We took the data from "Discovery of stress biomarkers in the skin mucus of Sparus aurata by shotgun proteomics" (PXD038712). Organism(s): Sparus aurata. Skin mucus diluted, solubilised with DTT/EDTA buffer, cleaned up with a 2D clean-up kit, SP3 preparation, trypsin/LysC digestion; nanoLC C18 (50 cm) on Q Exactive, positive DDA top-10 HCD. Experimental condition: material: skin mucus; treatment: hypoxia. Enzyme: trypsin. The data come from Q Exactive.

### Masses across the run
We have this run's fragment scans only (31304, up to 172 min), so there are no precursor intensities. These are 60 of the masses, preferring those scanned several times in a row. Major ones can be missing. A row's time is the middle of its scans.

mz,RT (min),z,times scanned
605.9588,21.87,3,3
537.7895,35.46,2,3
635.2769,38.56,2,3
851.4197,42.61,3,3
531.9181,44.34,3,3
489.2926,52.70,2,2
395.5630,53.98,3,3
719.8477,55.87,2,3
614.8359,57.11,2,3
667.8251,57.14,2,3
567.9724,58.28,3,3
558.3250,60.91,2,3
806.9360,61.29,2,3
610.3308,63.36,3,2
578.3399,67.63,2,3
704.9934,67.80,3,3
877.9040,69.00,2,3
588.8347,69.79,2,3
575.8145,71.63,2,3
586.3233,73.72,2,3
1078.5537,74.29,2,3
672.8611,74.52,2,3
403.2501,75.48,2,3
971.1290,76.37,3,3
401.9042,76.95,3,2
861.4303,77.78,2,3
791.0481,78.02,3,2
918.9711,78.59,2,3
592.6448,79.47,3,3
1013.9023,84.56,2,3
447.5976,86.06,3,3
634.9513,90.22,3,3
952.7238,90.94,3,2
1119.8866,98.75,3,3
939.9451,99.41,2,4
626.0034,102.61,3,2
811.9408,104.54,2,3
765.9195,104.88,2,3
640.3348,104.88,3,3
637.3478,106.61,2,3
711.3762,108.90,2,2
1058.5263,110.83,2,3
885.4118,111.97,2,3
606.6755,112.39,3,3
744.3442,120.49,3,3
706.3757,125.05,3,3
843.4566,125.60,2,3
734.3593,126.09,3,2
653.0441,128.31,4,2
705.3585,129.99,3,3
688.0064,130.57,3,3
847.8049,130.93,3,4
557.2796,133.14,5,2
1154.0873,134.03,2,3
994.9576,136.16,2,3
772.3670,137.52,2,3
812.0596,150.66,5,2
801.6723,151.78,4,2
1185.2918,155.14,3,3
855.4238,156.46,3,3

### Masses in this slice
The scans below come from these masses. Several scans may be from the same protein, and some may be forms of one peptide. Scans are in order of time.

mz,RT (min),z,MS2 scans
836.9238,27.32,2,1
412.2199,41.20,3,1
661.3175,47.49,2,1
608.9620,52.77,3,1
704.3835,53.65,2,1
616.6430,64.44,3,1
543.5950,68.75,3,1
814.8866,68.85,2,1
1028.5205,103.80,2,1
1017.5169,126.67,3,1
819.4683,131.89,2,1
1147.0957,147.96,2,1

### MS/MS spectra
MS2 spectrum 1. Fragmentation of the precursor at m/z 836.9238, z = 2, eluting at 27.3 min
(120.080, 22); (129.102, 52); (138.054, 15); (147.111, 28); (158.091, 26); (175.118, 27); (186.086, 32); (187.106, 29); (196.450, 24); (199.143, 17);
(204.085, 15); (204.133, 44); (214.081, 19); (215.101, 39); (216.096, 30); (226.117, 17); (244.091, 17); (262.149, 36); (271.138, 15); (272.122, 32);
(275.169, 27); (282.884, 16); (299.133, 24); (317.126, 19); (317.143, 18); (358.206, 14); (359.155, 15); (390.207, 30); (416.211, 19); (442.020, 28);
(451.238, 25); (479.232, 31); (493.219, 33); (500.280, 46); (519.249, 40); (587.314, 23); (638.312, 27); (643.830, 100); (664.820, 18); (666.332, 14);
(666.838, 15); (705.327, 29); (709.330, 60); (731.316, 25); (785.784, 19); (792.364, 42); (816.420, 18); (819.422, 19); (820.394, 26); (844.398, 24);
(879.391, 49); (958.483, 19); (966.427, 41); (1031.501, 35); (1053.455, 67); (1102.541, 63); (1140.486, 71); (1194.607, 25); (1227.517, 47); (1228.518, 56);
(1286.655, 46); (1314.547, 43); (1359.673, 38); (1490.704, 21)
Top hit: AAQAHHDIIESPGAAGK
ID confidence: almost certain
Next best: none
Source protein: Crystallin, zeta (quinone reductase) (CRYZ, A0A671VR93)
Fragment matches: 129.102 (y1-H2O) | 500.280 (y6) | 204.133 (y2) | 479.232 (b5) | 187.106 (y2-NH3) | 147.111 (y1) | 275.169 (y3) | 731.316 (b7) | 451.238 (a5) | 1194.607 (y12) | 844.398 (b8) | 587.314 (y7) | 666.838 (y13++ iso1) | 271.138 (b3) | 666.332 (y13++)
Likely also present: VDGSSSSSSSSWEQSR, 2+, precursor 836.85. Ions: 175.118 (y1) | 215.101 (b2) | 262.149 (y2) | 272.122 (b3) | 359.155 (b4) | 390.207 (y3) | 519.249 (y4) | 705.327 (y5) | 879.391 (y7) | 966.427 (y8) | 1053.455 (y9) | 1140.486 (y10) | 1227.517 (y11) | 1314.547 (y12)

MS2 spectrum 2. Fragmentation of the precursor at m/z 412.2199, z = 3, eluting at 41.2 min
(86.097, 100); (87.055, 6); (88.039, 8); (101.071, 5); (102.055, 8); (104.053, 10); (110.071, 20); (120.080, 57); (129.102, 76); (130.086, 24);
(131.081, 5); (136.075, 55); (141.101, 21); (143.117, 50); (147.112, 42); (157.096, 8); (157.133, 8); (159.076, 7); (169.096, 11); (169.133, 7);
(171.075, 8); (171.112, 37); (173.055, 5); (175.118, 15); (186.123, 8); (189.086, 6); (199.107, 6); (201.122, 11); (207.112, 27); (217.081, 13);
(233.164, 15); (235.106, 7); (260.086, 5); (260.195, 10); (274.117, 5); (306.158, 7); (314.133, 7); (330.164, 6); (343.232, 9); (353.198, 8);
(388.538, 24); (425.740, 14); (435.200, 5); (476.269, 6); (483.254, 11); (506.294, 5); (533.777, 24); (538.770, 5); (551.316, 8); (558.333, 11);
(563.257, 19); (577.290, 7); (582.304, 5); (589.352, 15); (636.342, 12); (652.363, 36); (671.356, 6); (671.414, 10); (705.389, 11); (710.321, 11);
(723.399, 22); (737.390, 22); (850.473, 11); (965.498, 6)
Top hit: APTDLTGRFEK
ID confidence: almost certain
Next best: none
Source protein: Cysteine--tRNA ligase, cytoplasmic (CARS1, A0A671X7Q2)
Fragment matches: 86.097 (imm(L/I)) | 129.102 (y1-H2O) | 120.080 (imm(F)) | 147.112 (y1) | 388.538 (y10+++) | 533.777 (y9++) | 130.086 (y1-NH3) | 737.390 (y6) | 141.101 (a2) | 425.740 (y7++) | 636.342 (y5) | 169.096 (b2) | 850.473 (y7) | 483.254 (y8++) | 88.039 (imm(D)) | 102.055 (imm(E)) | 314.133 (internal-PTD) | 965.498 (y8) | 330.164 (internal-TDL) | 582.304 (y10++)

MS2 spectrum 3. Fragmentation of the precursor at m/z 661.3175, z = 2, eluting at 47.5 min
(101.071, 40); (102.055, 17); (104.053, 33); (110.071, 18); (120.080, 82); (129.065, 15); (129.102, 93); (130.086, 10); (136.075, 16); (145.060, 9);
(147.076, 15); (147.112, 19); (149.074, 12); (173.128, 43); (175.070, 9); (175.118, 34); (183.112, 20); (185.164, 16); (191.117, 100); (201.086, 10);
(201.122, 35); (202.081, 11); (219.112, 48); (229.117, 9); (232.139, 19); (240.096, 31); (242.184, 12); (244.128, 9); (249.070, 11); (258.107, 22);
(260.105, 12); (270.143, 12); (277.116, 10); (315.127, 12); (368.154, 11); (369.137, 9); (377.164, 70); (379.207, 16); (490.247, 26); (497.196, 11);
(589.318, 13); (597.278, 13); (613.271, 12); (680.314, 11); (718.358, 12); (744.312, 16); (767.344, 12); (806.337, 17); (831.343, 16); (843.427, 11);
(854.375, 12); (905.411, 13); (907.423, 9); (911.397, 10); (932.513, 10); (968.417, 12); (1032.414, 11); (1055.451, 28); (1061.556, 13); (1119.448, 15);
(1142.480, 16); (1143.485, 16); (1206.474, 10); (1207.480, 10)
Top hit: AFEQQEVIKDD
ID confidence: highly likely
Next best: none
Source protein: Chemokine interleukin-8-like domain-containing protein (A0A671Y6A8)
Fragment matches: 191.117 (a2) | 120.080 (imm(F)) | 377.164 (y3) | 219.112 (b2) | 101.071 (imm(Q)) | 490.247 (y4) | 102.055 (imm(E)) | 589.318 (y5) | 718.358 (y6) | 249.070 (y2)
Likely also present: ISSGGSSM[+15.9949]SMFGR, 2+, precursor 660.29. Ions: 175.118 (y1) | 201.122 (b2) | 232.139 (y2) | 379.207 (y3) | 597.278 (y5) | 744.312 (y6) | 831.343 (y7) | 1032.414 (y10) | 1119.448 (y11) | 1206.474 (y12)

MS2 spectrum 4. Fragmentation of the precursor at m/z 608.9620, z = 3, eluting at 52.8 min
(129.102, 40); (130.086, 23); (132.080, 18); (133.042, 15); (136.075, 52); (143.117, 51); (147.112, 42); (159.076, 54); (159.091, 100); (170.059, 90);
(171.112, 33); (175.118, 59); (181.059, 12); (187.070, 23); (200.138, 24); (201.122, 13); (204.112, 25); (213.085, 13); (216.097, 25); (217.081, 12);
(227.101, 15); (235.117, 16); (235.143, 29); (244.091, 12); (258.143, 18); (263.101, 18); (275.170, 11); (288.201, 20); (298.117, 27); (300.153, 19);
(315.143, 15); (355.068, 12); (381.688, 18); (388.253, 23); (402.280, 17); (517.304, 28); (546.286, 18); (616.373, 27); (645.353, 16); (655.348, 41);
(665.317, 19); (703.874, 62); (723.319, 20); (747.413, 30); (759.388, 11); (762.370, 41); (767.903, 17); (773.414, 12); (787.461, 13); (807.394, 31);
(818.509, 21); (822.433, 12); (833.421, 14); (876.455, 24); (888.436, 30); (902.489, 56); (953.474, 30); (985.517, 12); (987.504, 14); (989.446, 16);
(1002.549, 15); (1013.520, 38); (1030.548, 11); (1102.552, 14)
Top hit: GLPHSAC[+57.0215]PEEMVDVKR
ID confidence: almost certain
Next best: none
Source protein: Acyl-protein thioesterase 1 (LYPLA1, A0A671TV42)
Fragment matches: 175.118 (y1) | 143.117 (a2) | 171.112 (b2) | 747.413 (y6) | 517.304 (y4) | 616.373 (y5) | 876.455 (y7) | 723.319 (b7) | 402.280 (y3) | 133.042 (imm(C(cam))) | 1102.552 (y9)
Likely also present: WQDAQTVLQK, 2+, precursor 608.82. Ions: 147.112 (y1) | 275.170 (y2) | 315.143 (b2) | 388.253 (y3) | 787.461 (y7) | 902.489 (y8) | 1030.548 (y9)

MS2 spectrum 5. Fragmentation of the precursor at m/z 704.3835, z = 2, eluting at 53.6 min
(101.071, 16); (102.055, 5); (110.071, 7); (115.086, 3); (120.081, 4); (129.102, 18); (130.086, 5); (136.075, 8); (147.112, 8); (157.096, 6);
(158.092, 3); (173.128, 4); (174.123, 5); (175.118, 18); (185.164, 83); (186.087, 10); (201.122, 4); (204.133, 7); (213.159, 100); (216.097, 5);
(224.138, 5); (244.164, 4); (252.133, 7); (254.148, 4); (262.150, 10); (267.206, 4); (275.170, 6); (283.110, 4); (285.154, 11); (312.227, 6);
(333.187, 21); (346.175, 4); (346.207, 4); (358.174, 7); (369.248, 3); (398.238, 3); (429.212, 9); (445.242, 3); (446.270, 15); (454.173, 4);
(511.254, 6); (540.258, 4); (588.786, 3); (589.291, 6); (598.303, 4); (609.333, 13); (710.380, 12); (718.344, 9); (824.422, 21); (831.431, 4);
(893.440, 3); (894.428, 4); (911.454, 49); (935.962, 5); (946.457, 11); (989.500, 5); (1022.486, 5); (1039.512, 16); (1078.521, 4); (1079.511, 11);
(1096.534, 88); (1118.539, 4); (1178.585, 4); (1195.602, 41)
Top hit: VLVGQSNTYIASR
ID confidence: almost certain
Next best: none
Source protein: Cysteine--tRNA ligase, cytoplasmic (CARS1, A0A671X7Q2)
Fragment matches: 213.159 (b2) | 1096.534 (y10) | 185.164 (a2) | 911.454 (y8) | 1195.602 (y11) | 824.422 (y7) | 333.187 (y3) | 129.102 (internal-VG-CO) | 175.118 (y1) | 101.071 (imm(Q)) | 1039.512 (y9) | 446.270 (y4) | 609.333 (y5) | 710.380 (y6) | 1079.511 (y10-NH3) | 285.154 (internal-VGQ) | 186.087 (internal-GQ) | 262.150 (y2) | 136.075 (imm(Y)) | 312.227 (b3) | 511.254 (y9-H2O++) | 157.096 (internal-VG) | 216.097 (internal-QS) | 1022.486 (y9-NH3) | 598.303 (y11++) | 540.258 (y10-NH3++) | 894.428 (y8-NH3) | 1078.521 (y10-H2O) | 1178.585 (y11-NH3) | 369.248 (b4) | 158.092 (y1-NH3) | 893.440 (y8-H2O) | 398.238 (internal-LVGQ)

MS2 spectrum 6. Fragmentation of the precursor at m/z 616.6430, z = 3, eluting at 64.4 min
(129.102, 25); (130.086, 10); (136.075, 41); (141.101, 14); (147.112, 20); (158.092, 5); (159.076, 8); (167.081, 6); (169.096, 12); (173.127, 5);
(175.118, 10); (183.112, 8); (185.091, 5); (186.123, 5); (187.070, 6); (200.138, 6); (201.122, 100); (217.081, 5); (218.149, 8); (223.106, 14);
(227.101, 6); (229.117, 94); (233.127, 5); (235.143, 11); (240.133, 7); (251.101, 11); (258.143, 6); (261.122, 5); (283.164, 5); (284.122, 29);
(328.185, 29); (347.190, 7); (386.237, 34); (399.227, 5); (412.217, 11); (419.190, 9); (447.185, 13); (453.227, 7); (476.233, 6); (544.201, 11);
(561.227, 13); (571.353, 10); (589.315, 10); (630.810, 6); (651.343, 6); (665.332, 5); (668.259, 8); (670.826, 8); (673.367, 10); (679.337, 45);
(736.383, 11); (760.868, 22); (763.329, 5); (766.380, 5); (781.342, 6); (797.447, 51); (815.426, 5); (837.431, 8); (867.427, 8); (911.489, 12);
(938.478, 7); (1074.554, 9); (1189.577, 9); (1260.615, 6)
Top hit: DLVYPADYNPEGKPAAK
ID confidence: almost certain
Next best: none
Source protein: DNA helicase (XRCC6, A0A671TZ73)
Fragment matches: 201.122 (a2) | 229.117 (b2) | 797.447 (y8) | 679.337 (y13++) | 136.075 (imm(Y)) | 386.237 (y4) | 328.185 (b3) | 284.122 (internal-PAD) | 129.102 (y1-H2O) | 760.868 (y14++) | 147.112 (y1) | 141.101 (internal-PA-CO) | 447.185 (internal-YPAD) | 561.227 (internal-PADYN) | 169.096 (internal-PA) | 911.489 (y9) | 412.217 (internal-PEGK) | 130.086 (y1-NH3) | 571.353 (y6) | 1074.554 (y10) | 1189.577 (y11) | 670.826 (y13-NH3++) | 159.076 (internal-AD-CO) | 218.149 (y2) | 240.133 (internal-PAA) | 1260.615 (y12) | 187.070 (internal-AD) | 630.810 (y12++) | 200.138 (y2-H2O) | 227.101 (internal-PE) | 233.127 (internal-YP-CO) | 399.227 (y8++) | 186.123 (internal-GK) | 261.122 (internal-YP)

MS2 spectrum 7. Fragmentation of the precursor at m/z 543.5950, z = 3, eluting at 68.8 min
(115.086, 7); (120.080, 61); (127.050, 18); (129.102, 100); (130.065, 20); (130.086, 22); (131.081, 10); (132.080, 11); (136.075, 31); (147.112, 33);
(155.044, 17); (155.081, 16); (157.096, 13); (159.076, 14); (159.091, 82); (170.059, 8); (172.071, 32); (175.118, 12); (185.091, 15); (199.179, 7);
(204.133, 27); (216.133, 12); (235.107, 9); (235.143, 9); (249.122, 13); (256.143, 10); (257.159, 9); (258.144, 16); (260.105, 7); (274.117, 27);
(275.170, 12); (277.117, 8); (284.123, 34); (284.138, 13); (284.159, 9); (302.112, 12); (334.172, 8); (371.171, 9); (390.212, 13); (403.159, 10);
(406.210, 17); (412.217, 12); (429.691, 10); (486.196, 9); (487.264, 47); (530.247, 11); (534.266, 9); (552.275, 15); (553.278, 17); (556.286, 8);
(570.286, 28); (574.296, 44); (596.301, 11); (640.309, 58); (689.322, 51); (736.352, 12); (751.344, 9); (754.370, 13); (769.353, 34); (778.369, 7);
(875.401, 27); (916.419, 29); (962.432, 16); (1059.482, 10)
Top hit: ASKPGEPSWDSPWGK
ID confidence: almost certain
Next best: none
Source protein: Cysteine--tRNA ligase, cytoplasmic (CARS1, A0A671X7Q2)
Fragment matches: 129.102 (y1-H2O) | 159.091 (imm(W)) | 689.322 (y6) | 487.264 (y4) | 574.296 (y5) | 284.123 (internal-PGE) | 147.112 (y1) | 570.286 (b6) | 875.401 (y7) | 204.133 (y2) | 130.086 (y1-NH3) | 962.432 (y8) | 552.275 (b6-H2O) | 159.076 (b2) | 754.370 (b8) | 390.212 (y3) | 736.352 (b8-H2O) | 412.217 (internal-KPGE) | 530.247 (y9++) | 131.081 (a2) | 429.691 (y7-NH3++) | 1059.482 (y9) | 486.196 (internal-PSWD) | 371.171 (internal-PSW) | 556.286 (y5-H2O) | 334.172 (b7++)
Likely also present: GNFESFMQK, 2+, precursor 544.25. Ions: 172.071 (b2) | 275.170 (y2) | 406.210 (y3) | 553.278 (y4) | 640.309 (y5) | 769.353 (y6) | 916.419 (y7)

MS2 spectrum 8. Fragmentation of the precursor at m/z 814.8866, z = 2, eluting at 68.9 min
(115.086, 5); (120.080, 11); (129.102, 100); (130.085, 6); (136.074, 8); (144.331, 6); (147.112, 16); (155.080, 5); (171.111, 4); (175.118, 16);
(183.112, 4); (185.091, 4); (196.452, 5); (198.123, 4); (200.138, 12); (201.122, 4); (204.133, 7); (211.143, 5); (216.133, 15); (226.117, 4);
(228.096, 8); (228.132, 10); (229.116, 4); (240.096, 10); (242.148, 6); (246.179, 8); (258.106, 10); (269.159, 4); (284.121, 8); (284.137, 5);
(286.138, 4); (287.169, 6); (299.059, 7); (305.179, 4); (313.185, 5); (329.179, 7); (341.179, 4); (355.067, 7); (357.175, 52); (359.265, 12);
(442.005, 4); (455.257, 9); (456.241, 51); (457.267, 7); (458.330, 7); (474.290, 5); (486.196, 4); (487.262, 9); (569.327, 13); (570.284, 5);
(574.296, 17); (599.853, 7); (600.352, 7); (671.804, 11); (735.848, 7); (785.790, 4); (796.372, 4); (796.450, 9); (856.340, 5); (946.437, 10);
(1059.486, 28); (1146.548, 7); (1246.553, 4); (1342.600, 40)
Same neutral mass as scan 7, in a different charge state and at about the same time. Recurring here: scan 7's b6, y1, y2, y4, y5 and y9.
Top hit: ASKPGEPSWDSPWGK
ID confidence: almost certain
Next best: none
Source protein: Cysteine--tRNA ligase, cytoplasmic (CARS1, A0A671X7Q2)
Fragment matches: 129.102 (y1-H2O) | 1342.600 (y12) | 1059.486 (y9) | 574.296 (y5) | 147.112 (y1) | 671.804 (y12++) | 487.262 (y4) | 284.121 (internal-PGE) | 735.848 (y13++) | 204.133 (y2) | 287.169 (b3) | 130.085 (y1-NH3) | 570.284 (b6) | 313.185 (internal-SKP) | 486.196 (internal-PSWD) | 269.159 (b3-H2O)

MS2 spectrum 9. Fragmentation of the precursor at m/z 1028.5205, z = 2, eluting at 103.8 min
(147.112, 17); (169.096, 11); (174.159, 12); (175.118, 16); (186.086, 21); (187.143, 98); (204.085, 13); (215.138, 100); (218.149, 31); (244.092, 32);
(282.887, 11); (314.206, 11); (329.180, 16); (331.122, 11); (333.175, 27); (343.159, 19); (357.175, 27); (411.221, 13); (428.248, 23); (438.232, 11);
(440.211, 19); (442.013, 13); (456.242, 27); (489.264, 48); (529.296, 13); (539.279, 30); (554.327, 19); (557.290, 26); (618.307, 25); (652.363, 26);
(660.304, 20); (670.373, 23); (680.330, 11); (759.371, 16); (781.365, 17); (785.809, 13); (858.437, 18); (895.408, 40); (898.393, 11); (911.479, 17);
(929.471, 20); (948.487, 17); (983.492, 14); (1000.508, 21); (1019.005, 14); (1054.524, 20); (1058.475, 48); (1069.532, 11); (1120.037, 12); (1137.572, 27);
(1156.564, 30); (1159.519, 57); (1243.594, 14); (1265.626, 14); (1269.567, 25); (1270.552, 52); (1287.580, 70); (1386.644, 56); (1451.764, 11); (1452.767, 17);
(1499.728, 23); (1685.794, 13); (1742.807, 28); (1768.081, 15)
Top hit: TLVGGELVQTYNYEGVDAK
ID confidence: almost certain
Next best: none
Source protein: Cellular retinoic acid-binding protein 1 (FABP2, A0A0E3EKL7)
Fragment matches: 215.138 (b2) | 187.143 (a2) | 1287.580 (y11) | 1159.519 (y10) | 1386.644 (y12) | 1270.552 (y11-NH3) | 489.264 (y5) | 1058.475 (y9) | 895.408 (y8) | 244.092 (internal-GGE) | 218.149 (y2) | 539.279 (b6-H2O) | 1742.807 (y16) | 357.175 (internal-GGEL) | 333.175 (y3) | 557.290 (b6) | 652.363 (b7-H2O) | 1269.567 (y11-H2O) | 618.307 (y6) | 1499.728 (y13) | 670.373 (b7) | 428.248 (b5) | 343.159 (internal-VGGE) | 147.112 (y1) | 781.365 (y7) | 329.180 (internal-VQT) | 529.296 (a6) | 1685.794 (y15) | 314.206 (b3)

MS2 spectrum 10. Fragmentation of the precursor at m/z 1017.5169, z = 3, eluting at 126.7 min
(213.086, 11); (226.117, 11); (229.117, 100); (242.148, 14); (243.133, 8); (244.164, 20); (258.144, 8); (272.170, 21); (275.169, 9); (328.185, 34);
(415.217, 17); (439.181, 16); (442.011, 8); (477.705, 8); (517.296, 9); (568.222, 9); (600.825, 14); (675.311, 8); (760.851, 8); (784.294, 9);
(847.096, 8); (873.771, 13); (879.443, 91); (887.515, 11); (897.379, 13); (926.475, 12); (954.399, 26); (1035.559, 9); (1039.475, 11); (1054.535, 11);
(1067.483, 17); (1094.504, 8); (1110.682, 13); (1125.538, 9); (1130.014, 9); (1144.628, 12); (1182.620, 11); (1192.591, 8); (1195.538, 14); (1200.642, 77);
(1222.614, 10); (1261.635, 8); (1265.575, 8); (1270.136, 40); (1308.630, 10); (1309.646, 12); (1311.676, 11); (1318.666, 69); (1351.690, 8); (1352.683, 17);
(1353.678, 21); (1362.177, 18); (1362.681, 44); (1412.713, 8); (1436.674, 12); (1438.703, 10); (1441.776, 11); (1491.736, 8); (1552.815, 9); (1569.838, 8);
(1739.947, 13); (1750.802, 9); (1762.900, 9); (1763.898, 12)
Top hit: DIVSPPEDESELGLQLQPTDKLEELQK
ID confidence: highly likely
Next best: none
Source protein: DNA helicase (XRCC6, A0A671TZ73)
Fragment matches: 229.117 (b2) | 1200.642 (y10) | 1318.666 (y23++) | 1362.681 (y24++ iso1) | 1270.136 (y22++) | 328.185 (b3) | 1362.177 (y24++) | 415.217 (b4) | 439.181 (internal-PPED) | 242.148 (internal-LQ) | 600.825 (y10++) | 1739.947 (y15) | 1309.646 (y23-H2O++) | 1182.620 (y10-H2O) | 226.117 (internal-QP) | 887.515 (y7) | 1441.776 (y12) | 1311.676 (y11-NH3) | 517.296 (y4) | 1552.815 (y13-NH3) | 568.222 (internal-PPEDE) | 275.169 (y2) | 243.133 (internal-EL) | 258.144 (y2-NH3) | 1569.838 (y13)

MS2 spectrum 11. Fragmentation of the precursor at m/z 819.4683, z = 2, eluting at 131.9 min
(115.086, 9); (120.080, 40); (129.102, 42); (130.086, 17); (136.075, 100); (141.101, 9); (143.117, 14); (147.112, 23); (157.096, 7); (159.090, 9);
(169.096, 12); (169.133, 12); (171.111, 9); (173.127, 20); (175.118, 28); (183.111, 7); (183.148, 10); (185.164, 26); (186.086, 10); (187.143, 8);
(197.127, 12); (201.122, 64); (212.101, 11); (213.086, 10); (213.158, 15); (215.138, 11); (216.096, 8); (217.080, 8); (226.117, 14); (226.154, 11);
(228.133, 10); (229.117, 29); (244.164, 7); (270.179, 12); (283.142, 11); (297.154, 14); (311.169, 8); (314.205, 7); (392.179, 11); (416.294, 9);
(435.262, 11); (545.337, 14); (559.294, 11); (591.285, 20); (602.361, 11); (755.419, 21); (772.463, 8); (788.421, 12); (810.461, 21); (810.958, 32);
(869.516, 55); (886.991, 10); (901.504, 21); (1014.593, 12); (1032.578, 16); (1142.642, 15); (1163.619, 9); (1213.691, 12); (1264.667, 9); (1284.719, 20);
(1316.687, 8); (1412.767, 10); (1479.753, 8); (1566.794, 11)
Top hit: KPQAAQILQDVLSAR
ID confidence: almost certain
Next best: none
Source protein: Cysteine--tRNA ligase, cytoplasmic (CARS1, A0A671X7Q2)
Fragment matches: 810.958 (precursor-NH3++) | 175.118 (y1) | 810.461 (precursor-H2O++) | 901.504 (y8) | 755.419 (y14++) | 1284.719 (y12) | 1142.642 (y10) | 545.337 (y5) | 297.154 (internal-PQA) | 788.421 (y7) | 1014.593 (y9) | 1213.691 (y11) | 226.154 (b2) | 1412.767 (y13)

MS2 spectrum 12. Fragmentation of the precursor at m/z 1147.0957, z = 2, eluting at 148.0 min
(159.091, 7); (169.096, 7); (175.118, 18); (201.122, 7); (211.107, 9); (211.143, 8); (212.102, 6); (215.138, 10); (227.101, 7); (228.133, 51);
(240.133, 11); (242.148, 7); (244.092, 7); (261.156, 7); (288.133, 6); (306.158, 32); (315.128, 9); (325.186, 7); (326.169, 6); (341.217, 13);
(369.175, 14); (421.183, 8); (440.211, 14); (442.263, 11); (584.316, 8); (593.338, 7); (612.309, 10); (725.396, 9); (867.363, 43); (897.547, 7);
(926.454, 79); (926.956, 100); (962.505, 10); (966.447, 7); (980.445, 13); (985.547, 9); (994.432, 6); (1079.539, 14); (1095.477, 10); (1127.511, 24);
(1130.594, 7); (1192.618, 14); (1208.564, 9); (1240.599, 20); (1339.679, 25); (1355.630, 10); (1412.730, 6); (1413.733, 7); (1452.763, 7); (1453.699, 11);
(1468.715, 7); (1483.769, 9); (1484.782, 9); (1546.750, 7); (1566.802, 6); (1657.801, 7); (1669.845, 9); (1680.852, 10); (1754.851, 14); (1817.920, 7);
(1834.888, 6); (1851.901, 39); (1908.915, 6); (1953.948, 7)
Top hit: VQITPPGFNVIFLPYADDMR
ID confidence: highly likely
Next best: none
Source protein: DNA helicase (XRCC6, A0A671TZ73)
Fragment matches: 926.956 (y16++ iso1) | 926.454 (y16++) | 228.133 (b2) | 867.363 (y7) | 1851.901 (y16) | 306.158 (y2) | 1127.511 (y9) | 1240.599 (y10) | 175.118 (y1) | 1754.851 (y15) | 341.217 (b3) | 980.445 (y8) | 442.263 (b4) | 1453.699 (y12) | 215.138 (internal-IT) | 612.309 (internal-PPGFNV) | 211.107 (b2-NH3) | 211.143 (internal-LP) | 421.183 (y3) | 242.148 (internal-QI) | 1657.801 (y14) | 1834.888 (y16-NH3)

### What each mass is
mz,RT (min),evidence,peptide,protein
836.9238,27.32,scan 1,AAQAHHDIIESPGAAGK,CRYZ
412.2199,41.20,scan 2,APTDLTGRFEK,CARS1
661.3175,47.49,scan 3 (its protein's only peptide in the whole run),AFEQQEVIKDD,Chemokine interleukin-8-like domain-containing protein (A0A671Y6A8) (rests on one peptide)
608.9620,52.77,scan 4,GLPHSAC[+57.0215]PEEMVDVKR,LYPLA1
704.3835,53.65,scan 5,VLVGQSNTYIASR,CARS1
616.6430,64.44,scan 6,DLVYPADYNPEGKPAAK,XRCC6
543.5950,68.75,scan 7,ASKPGEPSWDSPWGK,CARS1
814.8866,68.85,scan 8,ASKPGEPSWDSPWGK,CARS1
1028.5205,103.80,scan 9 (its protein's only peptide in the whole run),TLVGGELVQTYNYEGVDAK,FABP2 (rests on one peptide)
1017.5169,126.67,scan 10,DIVSPPEDESELGLQLQPTDKLEELQK,XRCC6
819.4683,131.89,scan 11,KPQAAQILQDVLSAR,CARS1
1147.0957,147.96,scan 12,VQITPPGFNVIFLPYADDMR,XRCC6

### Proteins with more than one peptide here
- Scans 2, 5, 7, 8 and 11: 4 peptides of Cysteine--tRNA ligase, cytoplasmic (CARS1, A0A671X7Q2). These scans cover residues 206-220, 412-426, 559-569 and 607-619 of its 832 residues.
- Scans 6, 10 and 12: 3 peptides of DNA helicase (XRCC6, A0A671TZ73). These scans cover residues 240-266, 447-466 and 549-565 of its 634 residues.